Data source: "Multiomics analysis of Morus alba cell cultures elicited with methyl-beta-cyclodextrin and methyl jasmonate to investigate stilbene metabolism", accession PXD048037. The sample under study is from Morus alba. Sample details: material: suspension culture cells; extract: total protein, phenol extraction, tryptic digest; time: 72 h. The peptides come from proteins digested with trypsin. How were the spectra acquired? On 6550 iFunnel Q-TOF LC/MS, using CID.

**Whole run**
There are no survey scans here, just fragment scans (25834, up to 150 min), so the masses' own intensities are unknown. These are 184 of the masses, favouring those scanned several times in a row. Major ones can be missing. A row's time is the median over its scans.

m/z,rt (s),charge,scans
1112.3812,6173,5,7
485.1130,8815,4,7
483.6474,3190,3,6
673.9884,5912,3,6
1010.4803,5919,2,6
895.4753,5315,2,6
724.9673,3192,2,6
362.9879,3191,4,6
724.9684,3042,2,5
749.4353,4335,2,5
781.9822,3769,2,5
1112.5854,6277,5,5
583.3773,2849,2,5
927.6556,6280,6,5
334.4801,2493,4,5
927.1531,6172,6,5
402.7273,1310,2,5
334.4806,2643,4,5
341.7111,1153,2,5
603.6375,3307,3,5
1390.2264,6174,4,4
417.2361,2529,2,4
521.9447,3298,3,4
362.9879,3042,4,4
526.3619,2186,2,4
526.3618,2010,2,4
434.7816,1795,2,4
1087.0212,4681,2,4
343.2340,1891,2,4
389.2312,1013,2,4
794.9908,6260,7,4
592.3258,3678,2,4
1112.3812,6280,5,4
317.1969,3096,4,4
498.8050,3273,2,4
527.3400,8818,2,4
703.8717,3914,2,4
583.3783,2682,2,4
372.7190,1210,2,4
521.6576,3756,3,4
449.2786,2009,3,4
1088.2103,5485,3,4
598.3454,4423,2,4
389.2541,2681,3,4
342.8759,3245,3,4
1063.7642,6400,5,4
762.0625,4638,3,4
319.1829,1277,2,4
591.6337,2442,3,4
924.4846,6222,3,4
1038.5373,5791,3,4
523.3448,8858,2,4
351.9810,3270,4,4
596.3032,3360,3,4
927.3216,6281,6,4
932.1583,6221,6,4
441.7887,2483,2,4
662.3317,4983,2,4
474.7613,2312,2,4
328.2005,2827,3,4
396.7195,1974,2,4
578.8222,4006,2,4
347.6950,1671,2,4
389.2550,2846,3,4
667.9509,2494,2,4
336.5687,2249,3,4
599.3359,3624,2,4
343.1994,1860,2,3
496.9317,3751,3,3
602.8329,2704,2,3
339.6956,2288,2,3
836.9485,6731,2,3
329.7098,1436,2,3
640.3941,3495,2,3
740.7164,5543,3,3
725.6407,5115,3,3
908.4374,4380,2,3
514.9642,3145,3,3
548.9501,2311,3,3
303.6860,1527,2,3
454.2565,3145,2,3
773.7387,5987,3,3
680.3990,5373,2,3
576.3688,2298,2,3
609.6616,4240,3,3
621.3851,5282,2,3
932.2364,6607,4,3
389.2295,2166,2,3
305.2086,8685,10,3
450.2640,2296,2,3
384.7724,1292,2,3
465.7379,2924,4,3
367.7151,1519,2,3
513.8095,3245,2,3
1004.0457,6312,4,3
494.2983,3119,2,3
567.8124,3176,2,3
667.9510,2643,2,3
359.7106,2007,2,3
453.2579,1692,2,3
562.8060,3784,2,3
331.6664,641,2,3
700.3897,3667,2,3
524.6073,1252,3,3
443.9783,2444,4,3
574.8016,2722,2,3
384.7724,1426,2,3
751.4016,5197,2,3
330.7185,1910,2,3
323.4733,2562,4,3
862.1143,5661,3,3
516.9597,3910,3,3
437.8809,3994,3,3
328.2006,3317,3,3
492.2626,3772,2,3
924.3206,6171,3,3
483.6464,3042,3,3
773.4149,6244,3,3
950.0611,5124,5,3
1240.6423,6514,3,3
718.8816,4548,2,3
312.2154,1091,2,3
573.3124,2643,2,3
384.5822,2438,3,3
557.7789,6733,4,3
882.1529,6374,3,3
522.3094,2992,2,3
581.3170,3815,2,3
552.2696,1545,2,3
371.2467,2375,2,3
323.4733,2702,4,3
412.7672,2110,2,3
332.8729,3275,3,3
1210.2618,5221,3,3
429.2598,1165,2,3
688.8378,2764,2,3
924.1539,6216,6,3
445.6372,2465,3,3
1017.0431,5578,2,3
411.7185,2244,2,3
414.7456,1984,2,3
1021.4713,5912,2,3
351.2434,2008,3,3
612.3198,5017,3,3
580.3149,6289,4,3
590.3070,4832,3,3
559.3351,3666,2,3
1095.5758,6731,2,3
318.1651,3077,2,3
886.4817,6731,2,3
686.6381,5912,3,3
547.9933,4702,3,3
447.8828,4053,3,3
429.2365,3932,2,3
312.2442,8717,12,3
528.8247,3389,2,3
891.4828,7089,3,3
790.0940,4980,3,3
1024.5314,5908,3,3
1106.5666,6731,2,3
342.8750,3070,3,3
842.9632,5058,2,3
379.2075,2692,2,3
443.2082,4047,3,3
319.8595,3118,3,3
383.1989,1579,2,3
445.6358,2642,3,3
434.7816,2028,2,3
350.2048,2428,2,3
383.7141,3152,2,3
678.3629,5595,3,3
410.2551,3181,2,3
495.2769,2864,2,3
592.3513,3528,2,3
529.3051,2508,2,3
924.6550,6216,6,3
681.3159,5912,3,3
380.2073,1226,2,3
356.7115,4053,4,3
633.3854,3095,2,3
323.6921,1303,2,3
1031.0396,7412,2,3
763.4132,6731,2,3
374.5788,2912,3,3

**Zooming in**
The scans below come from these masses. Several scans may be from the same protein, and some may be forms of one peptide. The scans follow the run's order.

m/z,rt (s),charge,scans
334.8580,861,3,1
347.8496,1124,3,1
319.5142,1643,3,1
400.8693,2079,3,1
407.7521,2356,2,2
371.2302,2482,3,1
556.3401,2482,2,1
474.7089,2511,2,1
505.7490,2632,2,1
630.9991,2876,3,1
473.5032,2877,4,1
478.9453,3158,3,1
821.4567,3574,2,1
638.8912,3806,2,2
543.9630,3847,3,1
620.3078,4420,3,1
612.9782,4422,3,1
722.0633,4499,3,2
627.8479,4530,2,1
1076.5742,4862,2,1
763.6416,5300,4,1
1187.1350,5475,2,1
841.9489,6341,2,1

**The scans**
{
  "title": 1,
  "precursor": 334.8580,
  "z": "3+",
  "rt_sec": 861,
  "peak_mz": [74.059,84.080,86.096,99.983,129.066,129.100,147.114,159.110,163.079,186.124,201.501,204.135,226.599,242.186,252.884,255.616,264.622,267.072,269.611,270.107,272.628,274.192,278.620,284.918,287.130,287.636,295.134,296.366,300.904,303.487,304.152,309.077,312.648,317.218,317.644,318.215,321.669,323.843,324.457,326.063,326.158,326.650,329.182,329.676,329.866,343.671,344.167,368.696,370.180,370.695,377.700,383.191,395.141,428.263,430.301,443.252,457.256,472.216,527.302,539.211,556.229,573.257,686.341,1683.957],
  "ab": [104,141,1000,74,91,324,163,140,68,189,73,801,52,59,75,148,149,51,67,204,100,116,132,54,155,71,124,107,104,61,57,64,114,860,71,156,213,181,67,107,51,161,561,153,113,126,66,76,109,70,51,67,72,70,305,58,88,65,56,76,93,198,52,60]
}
Interpreted peaks: 74.059 (y1++); 84.080 (immonium K-NH3); 86.096 (immonium L/I); 129.100 (y1-H2O); 147.114 (y1); 159.110 (y3++); 204.135 (y2); 278.620 (b5-NH3++); 287.130 (b5++); 317.218 (y3); 329.182 (p-NH3+++); 343.671 (b6++); 430.301 (y4); 556.229 (b5-NH3); 573.257 (b5); 686.341 (b6)
Possible identities: {"TKDNNLLGK": "less likely", "KLNSGAS[Formyl]LGK": "less likely"}

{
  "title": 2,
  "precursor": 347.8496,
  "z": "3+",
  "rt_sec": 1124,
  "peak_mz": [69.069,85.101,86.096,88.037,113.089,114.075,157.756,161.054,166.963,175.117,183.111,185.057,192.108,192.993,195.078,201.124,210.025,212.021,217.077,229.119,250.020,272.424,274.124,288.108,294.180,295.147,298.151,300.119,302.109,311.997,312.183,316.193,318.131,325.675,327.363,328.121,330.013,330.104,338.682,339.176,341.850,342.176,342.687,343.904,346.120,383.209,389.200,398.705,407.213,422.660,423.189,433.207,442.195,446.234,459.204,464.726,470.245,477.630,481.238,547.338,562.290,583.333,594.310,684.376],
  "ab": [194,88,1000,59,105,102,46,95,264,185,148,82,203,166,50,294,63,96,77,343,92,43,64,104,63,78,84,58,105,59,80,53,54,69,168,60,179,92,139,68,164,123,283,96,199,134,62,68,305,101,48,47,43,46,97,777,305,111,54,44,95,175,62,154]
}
Interpreted peaks: 86.096 (immonium L/I); 88.037 (immonium D); 175.117 (y1); 192.108 (y3++); 201.124 (a2); 229.119 (b2); 295.147 (y2-NH3); 312.183 (y2); 341.850 (p-H2O+++); 342.176 (p-NH3+++); 342.687 (y6++); 346.120 (internal-DET); 383.209 (y3); 398.705 (y7-NH3++); 407.213 (y7++); 459.204 (b4); 464.726 (y8++); 470.245 (y4); 583.333 (y5); 684.376 (y6)
Possible identities: {"LDETLSAHR": "almost certain"}

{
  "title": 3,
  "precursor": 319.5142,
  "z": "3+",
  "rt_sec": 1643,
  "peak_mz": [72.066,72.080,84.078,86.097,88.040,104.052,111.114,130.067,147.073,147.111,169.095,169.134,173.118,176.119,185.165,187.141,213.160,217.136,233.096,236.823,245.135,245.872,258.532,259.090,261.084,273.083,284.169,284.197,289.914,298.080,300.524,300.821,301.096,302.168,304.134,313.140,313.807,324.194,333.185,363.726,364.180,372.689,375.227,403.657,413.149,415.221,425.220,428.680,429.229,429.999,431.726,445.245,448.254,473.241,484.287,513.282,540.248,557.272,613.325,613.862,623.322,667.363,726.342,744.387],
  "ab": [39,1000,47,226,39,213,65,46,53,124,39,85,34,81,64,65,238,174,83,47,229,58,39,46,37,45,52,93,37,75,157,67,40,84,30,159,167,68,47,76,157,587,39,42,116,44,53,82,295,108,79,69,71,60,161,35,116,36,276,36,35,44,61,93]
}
Interpreted peaks: 72.080 (immonium V); 86.097 (immonium L/I); 104.052 (immonium M); 147.111 (y1); 185.165 (a2); 213.160 (b2); 284.169 (y2); 364.180 (y6-NH3++); 372.689 (y6++); 429.229 (y7++); 445.245 (a4); 473.241 (b4); 484.287 (y4); 613.325 (y5)
Possible identities: {"VLMESIHK": "almost certain"}

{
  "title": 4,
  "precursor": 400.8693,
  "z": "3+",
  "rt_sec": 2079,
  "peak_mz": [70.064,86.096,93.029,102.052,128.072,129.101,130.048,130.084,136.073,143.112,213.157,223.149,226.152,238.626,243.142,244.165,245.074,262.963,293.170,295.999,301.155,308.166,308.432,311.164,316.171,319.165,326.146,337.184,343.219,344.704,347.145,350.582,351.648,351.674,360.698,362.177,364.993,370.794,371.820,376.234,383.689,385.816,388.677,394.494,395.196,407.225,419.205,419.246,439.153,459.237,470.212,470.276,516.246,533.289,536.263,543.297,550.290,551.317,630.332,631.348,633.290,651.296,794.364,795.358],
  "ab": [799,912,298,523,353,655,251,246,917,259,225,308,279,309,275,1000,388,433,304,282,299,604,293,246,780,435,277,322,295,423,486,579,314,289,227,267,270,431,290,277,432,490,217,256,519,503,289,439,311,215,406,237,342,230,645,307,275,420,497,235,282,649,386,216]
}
Interpreted peaks: 70.064 (immonium P); 86.096 (immonium L/I); 129.101 (y1-H2O); 130.084 (y1-NH3); 136.073 (immonium Y); 226.152 (y2-H2O); 244.165 (y2); 308.166 (b3); 326.146 (y5++); 388.677 (b7-H2O++); 395.196 (p-NH3+++); 407.225 (y3); 470.212 (b8-H2O++); 536.263 (y4); 550.290 (b5); 633.290 (y5-H2O); 651.296 (y5); 794.364 (b7)
Possible identities: {"GLHIEDEYPK": "almost certain"}

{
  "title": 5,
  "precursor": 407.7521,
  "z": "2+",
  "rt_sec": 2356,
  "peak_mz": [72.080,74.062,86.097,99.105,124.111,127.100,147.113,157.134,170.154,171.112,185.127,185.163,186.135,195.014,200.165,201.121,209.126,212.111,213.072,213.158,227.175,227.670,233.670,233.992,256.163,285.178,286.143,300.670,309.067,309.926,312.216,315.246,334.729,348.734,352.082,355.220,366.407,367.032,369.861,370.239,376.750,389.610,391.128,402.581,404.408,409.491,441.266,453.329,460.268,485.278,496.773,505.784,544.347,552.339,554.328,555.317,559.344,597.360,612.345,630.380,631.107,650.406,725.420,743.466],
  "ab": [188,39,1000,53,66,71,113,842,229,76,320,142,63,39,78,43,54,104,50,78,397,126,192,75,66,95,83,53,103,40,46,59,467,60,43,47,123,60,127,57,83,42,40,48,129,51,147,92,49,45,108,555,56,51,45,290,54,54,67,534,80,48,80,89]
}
Interpreted peaks: 86.097 (immonium L/I); 147.113 (y1); 157.134 (a2); 185.127 (b2); 256.163 (b3); 555.317 (b6); 559.344 (y5); 630.380 (y6); 743.466 (y7)
Possible identities: {"ALADLALK": "highly likely"}

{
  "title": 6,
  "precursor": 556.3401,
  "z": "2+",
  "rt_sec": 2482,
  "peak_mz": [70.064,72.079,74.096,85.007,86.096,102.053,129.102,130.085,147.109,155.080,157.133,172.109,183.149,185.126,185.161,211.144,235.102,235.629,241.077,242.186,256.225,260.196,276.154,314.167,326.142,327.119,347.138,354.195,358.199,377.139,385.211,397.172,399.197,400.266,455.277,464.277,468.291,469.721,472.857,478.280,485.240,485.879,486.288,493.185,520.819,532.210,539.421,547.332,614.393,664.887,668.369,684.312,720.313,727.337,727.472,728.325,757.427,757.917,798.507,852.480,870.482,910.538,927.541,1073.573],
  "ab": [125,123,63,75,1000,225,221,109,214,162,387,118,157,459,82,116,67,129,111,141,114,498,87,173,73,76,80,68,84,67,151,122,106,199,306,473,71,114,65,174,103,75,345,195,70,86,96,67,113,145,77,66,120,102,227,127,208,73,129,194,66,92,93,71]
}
Interpreted peaks: 70.064 (immonium P); 86.096 (immonium L/I); 102.053 (immonium E); 129.102 (y1-H2O); 130.085 (y1-NH3); 157.133 (a2); 185.126 (b2); 242.186 (y2-H2O); 260.196 (y2); 314.167 (b3); 385.211 (b4); 455.277 (y8-H2O++); 464.277 (y8++); 486.288 (y4); 520.819 (y9++); 547.332 (p-H2O++); 614.393 (y5); 727.472 (y6); 798.507 (y7); 852.480 (b8); 910.538 (y8-NH3); 927.541 (y8)
Possible identities: {"ALEALKPELK": "almost certain"}

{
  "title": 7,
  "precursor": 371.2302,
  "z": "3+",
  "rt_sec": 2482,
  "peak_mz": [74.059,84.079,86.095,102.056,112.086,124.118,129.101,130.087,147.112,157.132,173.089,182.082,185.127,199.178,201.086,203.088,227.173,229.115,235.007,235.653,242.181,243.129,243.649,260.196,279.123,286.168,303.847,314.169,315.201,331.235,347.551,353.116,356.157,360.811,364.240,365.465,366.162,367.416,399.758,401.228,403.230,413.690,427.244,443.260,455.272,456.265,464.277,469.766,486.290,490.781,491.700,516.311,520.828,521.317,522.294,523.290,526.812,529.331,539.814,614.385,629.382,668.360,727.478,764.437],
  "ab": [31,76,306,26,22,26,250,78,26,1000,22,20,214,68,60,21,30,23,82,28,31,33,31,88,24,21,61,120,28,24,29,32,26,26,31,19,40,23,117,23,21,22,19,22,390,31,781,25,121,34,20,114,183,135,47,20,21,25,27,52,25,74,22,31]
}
The same neutral mass as scan 6, at another charge and at about the same time. Shared peaks include that scan's b2, b3, y2, y4, y5, y6, y8++ and y9++.
Interpreted peaks: 74.059 (y1++); 84.079 (immonium K-NH3); 86.095 (immonium L/I); 102.056 (immonium E); 129.101 (y1-H2O); 130.087 (y1-NH3); 147.112 (y1); 157.132 (a2); 185.127 (b2); 201.086 (internal-EA); 243.649 (y4++); 260.196 (y2); 314.169 (b3); 347.551 (y9+++); 364.240 (y6++); 399.758 (y7++); 455.272 (y8-H2O++); 464.277 (y8++); 486.290 (y4); 520.828 (y9++); 614.385 (y5); 727.478 (y6)
Possible identities: {"ALEALKPELK": "almost certain"}

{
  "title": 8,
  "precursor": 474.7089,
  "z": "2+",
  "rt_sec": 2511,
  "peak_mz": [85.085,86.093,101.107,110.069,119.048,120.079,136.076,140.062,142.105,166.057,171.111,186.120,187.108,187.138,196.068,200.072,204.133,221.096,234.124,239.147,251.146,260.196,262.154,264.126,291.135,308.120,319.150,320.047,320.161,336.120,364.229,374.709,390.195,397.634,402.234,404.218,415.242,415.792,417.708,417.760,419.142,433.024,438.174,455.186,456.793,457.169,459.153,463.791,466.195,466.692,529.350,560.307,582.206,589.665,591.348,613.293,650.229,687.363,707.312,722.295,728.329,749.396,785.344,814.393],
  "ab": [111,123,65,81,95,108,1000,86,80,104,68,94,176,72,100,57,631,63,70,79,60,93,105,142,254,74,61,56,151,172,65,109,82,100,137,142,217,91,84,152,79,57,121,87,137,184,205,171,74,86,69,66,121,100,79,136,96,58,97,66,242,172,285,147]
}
Interpreted peaks: 101.107 (immonium K); 120.079 (immonium F); 136.076 (immonium Y); 187.108 (y2-NH3); 204.133 (y2); 221.096 (b2); 308.120 (a3); 336.120 (b3); 466.195 (p-NH3++); 466.692 (p-NH3++ M+1); 613.293 (y5); 728.329 (y6); 785.344 (y7)
Possible identities: {"YGDFFDGK": "highly likely"}

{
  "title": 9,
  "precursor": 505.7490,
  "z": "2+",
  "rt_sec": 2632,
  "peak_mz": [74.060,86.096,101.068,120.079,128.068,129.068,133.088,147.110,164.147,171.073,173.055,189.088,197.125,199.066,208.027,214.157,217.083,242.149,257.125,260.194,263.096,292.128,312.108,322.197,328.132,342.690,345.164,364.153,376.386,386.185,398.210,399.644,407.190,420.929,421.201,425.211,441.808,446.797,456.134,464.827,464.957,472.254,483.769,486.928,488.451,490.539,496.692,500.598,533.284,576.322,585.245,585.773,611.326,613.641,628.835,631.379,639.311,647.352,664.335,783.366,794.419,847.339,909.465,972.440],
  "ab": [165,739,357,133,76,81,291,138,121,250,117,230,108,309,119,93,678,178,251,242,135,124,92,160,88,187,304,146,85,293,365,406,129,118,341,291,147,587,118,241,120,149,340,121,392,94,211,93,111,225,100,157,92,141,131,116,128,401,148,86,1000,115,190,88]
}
Interpreted peaks: 74.060 (a1); 86.096 (immonium L/I); 120.079 (immonium F); 147.110 (y1); 189.088 (a2); 217.083 (b2); 257.125 (internal-ANA); 260.194 (y2); 364.153 (b3); 576.322 (y5); 647.352 (y6); 794.419 (y7); 909.465 (y8)
Possible identities: {"TDFANAMIK": "highly likely"}

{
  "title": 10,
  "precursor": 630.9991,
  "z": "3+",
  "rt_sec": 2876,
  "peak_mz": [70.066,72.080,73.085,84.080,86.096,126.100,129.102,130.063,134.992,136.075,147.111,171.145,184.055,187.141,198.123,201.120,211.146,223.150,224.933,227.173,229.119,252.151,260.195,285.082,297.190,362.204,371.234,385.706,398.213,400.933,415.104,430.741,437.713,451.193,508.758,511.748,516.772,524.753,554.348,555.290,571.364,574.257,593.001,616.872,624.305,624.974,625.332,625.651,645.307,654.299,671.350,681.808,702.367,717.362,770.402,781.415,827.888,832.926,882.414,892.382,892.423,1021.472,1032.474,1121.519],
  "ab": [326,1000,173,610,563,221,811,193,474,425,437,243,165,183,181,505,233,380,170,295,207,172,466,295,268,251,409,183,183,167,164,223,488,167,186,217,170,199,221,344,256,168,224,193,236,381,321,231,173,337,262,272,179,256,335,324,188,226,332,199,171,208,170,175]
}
Interpreted peaks: 70.066 (immonium P); 84.080 (immonium K-NH3); 86.096 (immonium L/I); 129.102 (y1-H2O); 147.111 (y1); 187.141 (y3++); 201.120 (a2); 229.119 (b2); 260.195 (y2); 430.741 (y7++); 625.332 (p-NH3+++); 645.307 (b11-H2O++); 654.299 (b11++); 717.362 (y12++); 781.415 (y13++)
Possible identities: {"DLTKDENSKFENPILK": "almost certain"}

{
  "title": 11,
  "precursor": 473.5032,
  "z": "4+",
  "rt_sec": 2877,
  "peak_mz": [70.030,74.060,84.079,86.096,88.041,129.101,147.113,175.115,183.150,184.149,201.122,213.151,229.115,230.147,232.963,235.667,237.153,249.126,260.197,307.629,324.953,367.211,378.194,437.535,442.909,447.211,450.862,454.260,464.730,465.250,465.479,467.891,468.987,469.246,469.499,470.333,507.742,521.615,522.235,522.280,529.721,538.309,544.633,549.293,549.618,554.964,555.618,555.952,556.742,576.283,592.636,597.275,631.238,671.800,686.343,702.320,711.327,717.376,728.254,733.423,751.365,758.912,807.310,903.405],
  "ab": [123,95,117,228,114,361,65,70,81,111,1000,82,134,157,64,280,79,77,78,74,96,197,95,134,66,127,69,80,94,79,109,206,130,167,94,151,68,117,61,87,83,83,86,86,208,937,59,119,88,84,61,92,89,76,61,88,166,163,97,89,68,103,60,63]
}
The same neutral mass as scan 10, in a different charge state and at about the same time. The peaks in common include scan 10's b2, y1, y2 and y12++.
Interpreted peaks: 74.060 (y1++); 84.079 (immonium K-NH3); 86.096 (immonium L/I); 88.041 (a1); 129.101 (y1-H2O); 147.113 (y1); 201.122 (a2); 229.115 (b2); 235.667 (y4++); 260.197 (y2); 469.246 (p-NH3++++); 469.499 (p-NH3++++ M+1); 470.333 (y4); 507.742 (b9-NH3++); 538.309 (y9++); 554.964 (y14+++); 702.320 (b6); 711.327 (b12++); 717.376 (y12++); 903.405 (b8)
Possible identities: {"DLTKDENSKFENPILK": "almost certain"}

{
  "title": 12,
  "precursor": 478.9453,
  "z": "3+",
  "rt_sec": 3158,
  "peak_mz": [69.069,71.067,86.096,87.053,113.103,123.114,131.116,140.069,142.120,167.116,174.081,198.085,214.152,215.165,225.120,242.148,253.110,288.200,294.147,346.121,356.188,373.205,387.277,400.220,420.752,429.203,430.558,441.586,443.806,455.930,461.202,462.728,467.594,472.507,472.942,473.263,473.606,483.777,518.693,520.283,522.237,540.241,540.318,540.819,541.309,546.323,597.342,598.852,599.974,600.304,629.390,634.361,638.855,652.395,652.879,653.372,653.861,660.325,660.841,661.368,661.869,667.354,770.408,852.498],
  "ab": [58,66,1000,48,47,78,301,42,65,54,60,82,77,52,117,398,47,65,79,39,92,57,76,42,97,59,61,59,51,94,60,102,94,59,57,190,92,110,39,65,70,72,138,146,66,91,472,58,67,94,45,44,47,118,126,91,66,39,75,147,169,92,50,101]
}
Interpreted peaks: 86.096 (immonium L/I); 214.152 (a2); 225.120 (b2-NH3); 242.148 (b2); 288.200 (y2); 356.188 (b3); 387.277 (y3); 472.942 (p-H2O+++); 473.263 (p-NH3+++); 483.777 (y8++); 540.318 (y9++); 540.819 (y9++ M+1); 597.342 (y10++); 652.395 (y5); 661.368 (y11++); 661.869 (y11++ M+1); 852.498 (y7)
Possible identities: {"IQNLNSLQHVLR": "almost certain"}

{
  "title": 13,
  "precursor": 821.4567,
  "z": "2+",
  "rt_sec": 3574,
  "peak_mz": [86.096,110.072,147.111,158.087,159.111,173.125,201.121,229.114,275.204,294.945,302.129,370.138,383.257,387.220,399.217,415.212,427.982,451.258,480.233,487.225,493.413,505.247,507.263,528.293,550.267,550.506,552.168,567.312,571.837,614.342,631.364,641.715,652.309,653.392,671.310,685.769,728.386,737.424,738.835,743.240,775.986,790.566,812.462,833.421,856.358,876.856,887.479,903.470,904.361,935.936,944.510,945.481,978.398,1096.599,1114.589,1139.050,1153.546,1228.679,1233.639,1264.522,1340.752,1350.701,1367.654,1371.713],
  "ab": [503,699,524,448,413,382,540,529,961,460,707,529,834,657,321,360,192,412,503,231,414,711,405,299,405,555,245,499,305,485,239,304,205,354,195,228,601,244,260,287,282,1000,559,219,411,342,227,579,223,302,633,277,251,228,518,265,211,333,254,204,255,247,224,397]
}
Interpreted peaks: 86.096 (immonium L/I); 147.111 (y1); 159.111 (a2); 275.204 (y2); 302.129 (b3); 387.220 (y3-NH3); 399.217 (internal-DILG); 415.212 (b4); 528.293 (b5); 567.312 (b6-H2O); 614.342 (y12++); 728.386 (y14++); 887.479 (y8); 1096.599 (y11-H2O); 1114.589 (y11); 1340.752 (y13)
Possible identities: {"SVDILGLGTGPEVEKK": "highly likely"}

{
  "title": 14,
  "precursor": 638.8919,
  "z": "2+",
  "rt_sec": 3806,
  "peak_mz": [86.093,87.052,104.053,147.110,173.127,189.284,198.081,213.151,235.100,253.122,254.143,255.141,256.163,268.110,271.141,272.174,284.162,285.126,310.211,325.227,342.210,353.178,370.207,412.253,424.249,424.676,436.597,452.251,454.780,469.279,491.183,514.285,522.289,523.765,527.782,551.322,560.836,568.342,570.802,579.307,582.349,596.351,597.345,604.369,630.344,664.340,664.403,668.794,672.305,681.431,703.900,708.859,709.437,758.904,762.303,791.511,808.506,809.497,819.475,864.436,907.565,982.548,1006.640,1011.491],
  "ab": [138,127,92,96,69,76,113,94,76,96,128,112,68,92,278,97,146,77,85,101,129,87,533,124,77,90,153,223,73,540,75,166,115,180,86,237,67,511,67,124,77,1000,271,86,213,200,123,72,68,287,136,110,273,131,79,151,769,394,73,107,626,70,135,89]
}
Interpreted peaks: 255.141 (y2-NH3); 271.141 (b3); 272.174 (y2); 310.211 (internal-VIP); 353.178 (b4-NH3); 370.207 (b4); 412.253 (internal-VNVV); 452.251 (b5-NH3); 469.279 (b5); 551.322 (b6-NH3); 560.836 (y11++); 568.342 (b6); 596.351 (y6); 664.403 (b7-NH3); 681.431 (b7); 709.437 (y7); 808.506 (y8); 907.565 (y9); 1006.640 (y10)
Possible identities: {"GVNVVVIPAGVPR": "almost certain"}

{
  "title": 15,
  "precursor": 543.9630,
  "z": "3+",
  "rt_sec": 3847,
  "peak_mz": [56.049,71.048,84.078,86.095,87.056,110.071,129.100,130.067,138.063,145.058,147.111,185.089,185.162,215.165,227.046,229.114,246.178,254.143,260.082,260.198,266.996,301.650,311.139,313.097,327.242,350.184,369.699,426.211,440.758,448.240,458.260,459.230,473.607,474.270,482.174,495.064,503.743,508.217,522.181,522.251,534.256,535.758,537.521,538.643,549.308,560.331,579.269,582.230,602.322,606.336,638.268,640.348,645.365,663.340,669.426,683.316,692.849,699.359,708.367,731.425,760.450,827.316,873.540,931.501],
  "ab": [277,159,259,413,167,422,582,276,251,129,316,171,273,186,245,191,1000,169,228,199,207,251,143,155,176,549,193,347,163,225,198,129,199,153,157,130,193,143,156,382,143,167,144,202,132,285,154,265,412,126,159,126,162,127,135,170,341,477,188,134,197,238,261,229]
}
Interpreted peaks: 86.095 (immonium L/I); 110.071 (immonium H); 129.100 (y1-H2O); 147.111 (y1); 246.178 (y2); 350.184 (y7++); 426.211 (b3); 602.322 (y6); 640.348 (b5); 692.849 (b12++); 699.359 (y7); 931.501 (b7)
Possible identities: {"[Formyl]-FIHLTYKPPSGDVK": "less likely"}

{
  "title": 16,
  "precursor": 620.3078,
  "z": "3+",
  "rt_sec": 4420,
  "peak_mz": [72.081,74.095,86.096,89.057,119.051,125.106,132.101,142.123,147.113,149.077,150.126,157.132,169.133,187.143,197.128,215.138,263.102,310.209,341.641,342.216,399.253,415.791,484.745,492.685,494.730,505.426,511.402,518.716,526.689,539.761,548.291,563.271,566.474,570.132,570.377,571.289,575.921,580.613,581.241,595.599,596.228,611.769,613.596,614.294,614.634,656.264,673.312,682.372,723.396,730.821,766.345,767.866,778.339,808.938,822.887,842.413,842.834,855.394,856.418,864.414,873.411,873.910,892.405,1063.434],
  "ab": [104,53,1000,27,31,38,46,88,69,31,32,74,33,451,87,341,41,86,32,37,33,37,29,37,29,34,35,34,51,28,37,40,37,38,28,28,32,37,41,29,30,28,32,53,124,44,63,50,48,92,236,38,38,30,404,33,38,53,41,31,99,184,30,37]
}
Interpreted peaks: nothing assigned
Possible identities: no confident match

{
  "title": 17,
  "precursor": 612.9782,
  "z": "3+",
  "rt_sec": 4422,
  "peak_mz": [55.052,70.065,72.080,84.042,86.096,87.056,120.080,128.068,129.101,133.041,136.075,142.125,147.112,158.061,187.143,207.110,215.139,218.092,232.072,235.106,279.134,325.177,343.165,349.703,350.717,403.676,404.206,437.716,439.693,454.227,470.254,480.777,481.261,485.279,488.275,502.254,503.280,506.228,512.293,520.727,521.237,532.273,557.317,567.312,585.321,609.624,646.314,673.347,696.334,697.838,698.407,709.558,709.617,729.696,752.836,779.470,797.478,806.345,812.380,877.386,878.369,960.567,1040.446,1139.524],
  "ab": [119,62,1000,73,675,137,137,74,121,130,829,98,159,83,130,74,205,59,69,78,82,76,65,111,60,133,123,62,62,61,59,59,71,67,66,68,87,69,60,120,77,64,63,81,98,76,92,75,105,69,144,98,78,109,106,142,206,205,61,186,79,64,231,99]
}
Interpreted peaks: 72.080 (immonium V); 86.096 (immonium L/I); 87.056 (immonium N); 129.101 (y1-H2O); 136.075 (immonium Y); 147.112 (y1); 187.143 (a2); 215.139 (b2); 235.106 (internal-YA); 403.676 (y7++); 520.727 (y9++); 532.273 (y5); 567.312 (b6-H2O); 585.321 (b6); 646.314 (y6); 698.407 (b7); 779.470 (b8-H2O); 797.478 (b8); 806.345 (y7); 877.386 (y8); 1040.446 (y9); 1139.524 (y10)
Possible identities: {"LTLADALVYAC[Carbamidomethyl]NQGAEK": "almost certain"}

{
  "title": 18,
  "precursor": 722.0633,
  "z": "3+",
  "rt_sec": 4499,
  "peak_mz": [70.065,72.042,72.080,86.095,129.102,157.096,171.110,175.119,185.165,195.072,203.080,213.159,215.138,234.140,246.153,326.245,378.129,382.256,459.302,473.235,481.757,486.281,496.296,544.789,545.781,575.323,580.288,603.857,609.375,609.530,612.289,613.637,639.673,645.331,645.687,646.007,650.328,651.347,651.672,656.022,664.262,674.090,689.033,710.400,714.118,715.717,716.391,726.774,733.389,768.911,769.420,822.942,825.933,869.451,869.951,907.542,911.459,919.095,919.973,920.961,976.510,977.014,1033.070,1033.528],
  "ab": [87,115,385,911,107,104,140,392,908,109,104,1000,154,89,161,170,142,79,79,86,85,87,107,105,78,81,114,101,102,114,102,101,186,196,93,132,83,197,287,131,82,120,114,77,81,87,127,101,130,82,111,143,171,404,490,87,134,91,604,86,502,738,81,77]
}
Interpreted peaks: 72.080 (immonium V); 86.095 (immonium L/I); 175.119 (y1); 185.165 (a2); 213.159 (b2); 215.138 (internal-LT); 246.153 (y2); 326.245 (b3); 496.296 (y4); 609.375 (y5); 651.347 (y18+++); 689.033 (y19+++); 716.391 (p-NH3+++); 733.389 (y13++); 768.911 (y14++); 825.933 (y15++); 869.451 (y16++); 869.951 (y16++ M+1); 907.542 (y8); 911.459 (y17-NH3++); 919.973 (y17++); 976.510 (y18++); 977.014 (y18++ M+1); 1033.070 (y19++)
Possible identities: {"VLLTSNADEISNNIALHLAR": "almost certain"}

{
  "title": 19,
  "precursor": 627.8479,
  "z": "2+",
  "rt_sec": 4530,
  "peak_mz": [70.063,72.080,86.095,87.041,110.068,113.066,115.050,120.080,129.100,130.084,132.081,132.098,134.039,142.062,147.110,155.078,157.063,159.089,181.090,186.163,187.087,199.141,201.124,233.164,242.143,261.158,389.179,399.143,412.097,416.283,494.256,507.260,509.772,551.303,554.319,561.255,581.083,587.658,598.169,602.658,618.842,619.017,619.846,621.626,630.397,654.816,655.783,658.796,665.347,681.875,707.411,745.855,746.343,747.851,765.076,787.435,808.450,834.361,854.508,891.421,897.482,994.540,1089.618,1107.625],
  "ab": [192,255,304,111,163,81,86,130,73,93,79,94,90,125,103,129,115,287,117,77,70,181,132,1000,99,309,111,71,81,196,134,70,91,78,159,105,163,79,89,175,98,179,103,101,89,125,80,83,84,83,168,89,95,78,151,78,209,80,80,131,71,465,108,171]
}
Interpreted peaks: 72.080 (immonium V); 86.095 (immonium L/I); 120.080 (immonium F); 130.084 (y1-NH3); 159.089 (immonium W); 233.164 (a2); 261.158 (b2); 416.283 (y4); 554.319 (y9++); 618.842 (p-H2O++); 707.411 (y6); 808.450 (y7); 994.540 (y8); 1089.618 (y9-H2O); 1107.625 (y9)
Possible identities: {"FLWTYQVGLK": "almost certain"}

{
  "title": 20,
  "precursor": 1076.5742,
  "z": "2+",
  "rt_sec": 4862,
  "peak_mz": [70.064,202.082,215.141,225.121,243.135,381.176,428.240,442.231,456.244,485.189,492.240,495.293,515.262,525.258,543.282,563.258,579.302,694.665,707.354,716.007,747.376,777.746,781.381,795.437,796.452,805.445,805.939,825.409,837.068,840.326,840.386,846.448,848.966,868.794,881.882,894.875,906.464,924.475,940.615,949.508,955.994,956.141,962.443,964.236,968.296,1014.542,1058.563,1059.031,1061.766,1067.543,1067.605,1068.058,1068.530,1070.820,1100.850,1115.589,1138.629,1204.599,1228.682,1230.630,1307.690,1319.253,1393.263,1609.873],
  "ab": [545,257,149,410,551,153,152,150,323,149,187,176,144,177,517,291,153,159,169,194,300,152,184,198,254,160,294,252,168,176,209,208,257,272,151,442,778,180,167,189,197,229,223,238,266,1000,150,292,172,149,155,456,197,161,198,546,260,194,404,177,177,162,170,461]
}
Interpreted peaks: 70.064 (immonium P); 202.082 (internal-NS); 215.141 (a2); 225.121 (b2-H2O); 243.135 (b2); 456.244 (b4); 495.293 (internal-PANVL); 525.258 (b5-H2O); 543.282 (b5); 563.258 (y5); 747.376 (y7); 796.452 (y16-H2O++); 805.445 (y16++); 825.409 (b8); 846.448 (y8); 848.966 (y17++); 906.464 (b9-H2O); 924.475 (b9); 1014.542 (y10); 1068.058 (p-NH3++); 1115.589 (y11); 1138.629 (b11); 1228.682 (y12); 1609.873 (y16)
Possible identities: {"ELVNSPANVLTPAVLAEEASK": "almost certain"}

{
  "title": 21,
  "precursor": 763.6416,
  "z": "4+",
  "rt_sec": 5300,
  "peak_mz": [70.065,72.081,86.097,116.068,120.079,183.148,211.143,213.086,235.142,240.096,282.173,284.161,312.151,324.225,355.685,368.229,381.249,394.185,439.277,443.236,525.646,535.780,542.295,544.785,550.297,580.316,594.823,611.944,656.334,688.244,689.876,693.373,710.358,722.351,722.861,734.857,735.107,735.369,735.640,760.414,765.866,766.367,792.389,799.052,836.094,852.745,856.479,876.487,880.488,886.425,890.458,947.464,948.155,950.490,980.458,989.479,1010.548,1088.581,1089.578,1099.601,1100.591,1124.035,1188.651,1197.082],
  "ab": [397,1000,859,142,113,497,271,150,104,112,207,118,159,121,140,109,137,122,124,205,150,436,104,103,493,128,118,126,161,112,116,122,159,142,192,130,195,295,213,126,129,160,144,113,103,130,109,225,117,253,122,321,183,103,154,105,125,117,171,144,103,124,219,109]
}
Interpreted peaks: 70.065 (immonium P); 72.081 (immonium V); 86.097 (immonium L/I); 120.079 (immonium F); 183.148 (a2); 211.143 (b2); 324.225 (b3); 355.685 (y6++); 381.249 (internal-PLAV); 710.358 (y6); 722.351 (y13++); 760.414 (b14++); 765.866 (y14++); 766.367 (y14++ M+1); 852.745 (y23+++); 989.479 (y18-NH3++); 1197.082 (y22++)
Possible identities: {"LPLAVYFHGGGFFISSTADPVYHNGLNR via the M+2 peak": "less likely"}

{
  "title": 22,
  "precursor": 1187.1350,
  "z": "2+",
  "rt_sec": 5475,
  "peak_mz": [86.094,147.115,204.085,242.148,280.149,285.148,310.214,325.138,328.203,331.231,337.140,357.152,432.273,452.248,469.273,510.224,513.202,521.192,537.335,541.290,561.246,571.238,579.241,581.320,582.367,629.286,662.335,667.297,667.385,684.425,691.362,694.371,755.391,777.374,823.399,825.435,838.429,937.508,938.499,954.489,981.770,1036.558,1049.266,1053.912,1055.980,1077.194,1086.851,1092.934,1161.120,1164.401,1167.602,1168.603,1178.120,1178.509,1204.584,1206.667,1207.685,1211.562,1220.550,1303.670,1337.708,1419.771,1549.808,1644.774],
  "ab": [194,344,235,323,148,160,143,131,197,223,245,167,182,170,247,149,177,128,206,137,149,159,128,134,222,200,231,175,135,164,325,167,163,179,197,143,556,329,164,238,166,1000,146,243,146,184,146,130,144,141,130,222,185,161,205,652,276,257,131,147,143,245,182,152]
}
Interpreted peaks: 86.094 (immonium L/I); 147.115 (y1); 242.148 (b3); 331.231 (y3); 432.273 (y4); 452.248 (b5-NH3); 469.273 (b5); 582.367 (b6); 691.362 (y7); 694.371 (b7-NH3); 825.435 (b8); 838.429 (y8); 937.508 (y9); 954.489 (b9); 1036.558 (y10); 1167.602 (b11); 1178.120 (p-H2O++); 1206.667 (y12); 1337.708 (b13); 1419.771 (y14)
Possible identities: {"GIALNLENENVGIVVFGSDTAIK": "almost certain"}

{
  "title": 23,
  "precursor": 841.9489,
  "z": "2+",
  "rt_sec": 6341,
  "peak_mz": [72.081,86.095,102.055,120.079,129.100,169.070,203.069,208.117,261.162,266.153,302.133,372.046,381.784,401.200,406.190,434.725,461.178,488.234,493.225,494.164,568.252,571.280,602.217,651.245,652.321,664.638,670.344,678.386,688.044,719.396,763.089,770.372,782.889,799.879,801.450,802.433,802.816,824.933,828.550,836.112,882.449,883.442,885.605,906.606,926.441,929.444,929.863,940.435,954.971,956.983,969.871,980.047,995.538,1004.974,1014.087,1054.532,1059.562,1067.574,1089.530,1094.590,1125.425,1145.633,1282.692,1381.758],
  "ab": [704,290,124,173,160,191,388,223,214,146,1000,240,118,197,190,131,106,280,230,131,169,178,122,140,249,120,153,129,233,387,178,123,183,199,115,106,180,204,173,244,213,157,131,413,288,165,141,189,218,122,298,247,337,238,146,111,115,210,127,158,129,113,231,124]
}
Interpreted peaks: 72.081 (immonium V); 86.095 (immonium L/I); 203.069 (b2); 302.133 (b3); 401.200 (b4); 406.190 (y4); 488.234 (b5); 493.225 (y5); 571.280 (b6-H2O); 670.344 (b7-H2O); 719.396 (y7); 801.450 (b8); 882.449 (y8); 995.538 (y9); 1059.562 (b10-H2O); 1094.590 (y10); 1282.692 (y12); 1381.758 (y13)
Possible identities: {"SDVVSTVIYLISDGSK": "almost certain"}

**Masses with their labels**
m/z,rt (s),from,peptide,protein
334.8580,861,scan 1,TKDNNLLGK (only a guess),"a variant or close relative of Heat shock 70 kDa protein 4 (W9R8D4), if the peptide is right"
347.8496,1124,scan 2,LDETLSAHR,Sucrose synthase (W9S3U8)
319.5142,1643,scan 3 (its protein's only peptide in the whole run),VLMESIHK,Ribosomal protein L19 (W9SA46) (rests on one peptide)
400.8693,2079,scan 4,GLHIEDEYPK,Uncharacterized protein (W9SIL0)
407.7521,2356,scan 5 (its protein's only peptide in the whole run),ALADLALK,Glycosyltransferase (W9SSJ3) (rests on one peptide)
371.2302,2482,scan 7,ALEALKPELK,Malate dehydrogenase (W9QNR6)
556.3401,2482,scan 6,ALEALKPELK,Malate dehydrogenase (W9QNR6)
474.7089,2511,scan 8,YGDFFDGK,"Ferredoxin--NADP reductase, chloroplastic (W9R7S9)"
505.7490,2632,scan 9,TDFANAMIK,Peroxidase (W9QU60)
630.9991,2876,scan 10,DLTKDENSKFENPILK,Leucine aminopeptidase 3 (W9RX96)
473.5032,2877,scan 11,DLTKDENSKFENPILK,Leucine aminopeptidase 3 (W9RX96)
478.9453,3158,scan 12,IQNLNSLQHVLR,Sucrose synthase (W9S3U8)
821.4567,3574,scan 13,SVDILGLGTGPEVEKK,Leucine aminopeptidase 3 (W9RX96)
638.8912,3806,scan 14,GVNVVVIPAGVPR,Malate dehydrogenase (W9QNR6)
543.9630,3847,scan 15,[Formyl]-FIHLTYKPPSGDVK (only a guess),"Leucine aminopeptidase 3 (W9RX96), if the peptide is right"
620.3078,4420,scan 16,unlabelled,-
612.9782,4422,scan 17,LTLADALVYAC[Carbamidomethyl]NQGAEK,Leucine aminopeptidase 3 (W9RX96)
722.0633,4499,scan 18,VLLTSNADEISNNIALHLAR,Uncharacterized protein (W9SIL0)
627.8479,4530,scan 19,FLWTYQVGLK,Beta-galactosidase (W9SXA5)
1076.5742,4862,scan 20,ELVNSPANVLTPAVLAEEASK,Leucine aminopeptidase 3 (W9RX96)
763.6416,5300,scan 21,LPLAVYFHGGGFFISSTADPVYHNGLNR via the M+2 peak (only a guess),"Putative carboxylesterase 2 (W9QXL6), if the peptide is right"
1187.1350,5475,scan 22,GIALNLENENVGIVVFGSDTAIK,atp1
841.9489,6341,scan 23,SDVVSTVIYLISDGSK,Uncharacterized protein (W9SIL0)

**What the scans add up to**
- Scans 2 and 12: 2 peptides of Sucrose synthase (L484_019552, W9S3U8, Morus notabilis). These scans cover residues 16-24 and 198-209 of its 806 residues.
- Scans 4, 18 and 23: 3 peptides of Uncharacterized protein (L484_010796, W9SIL0, Morus notabilis). These scans cover residues 9-28, 194-203 and 228-243 of its 267 residues.
- Scans 6, 7 and 14: 2 peptides of Malate dehydrogenase (L484_015952, W9QNR6, Morus notabilis). These scans cover residues 145-157 and 370-379 of its 396 residues.
- Scans 10, 11, 13, 17 and 20: 4 peptides of Leucine aminopeptidase 3 (L484_002874, W9RX96, Morus notabilis). These scans cover residues 101-116, 236-251, 267-287 and 438-454 of its 579 residues. Scan 15 may belong here too.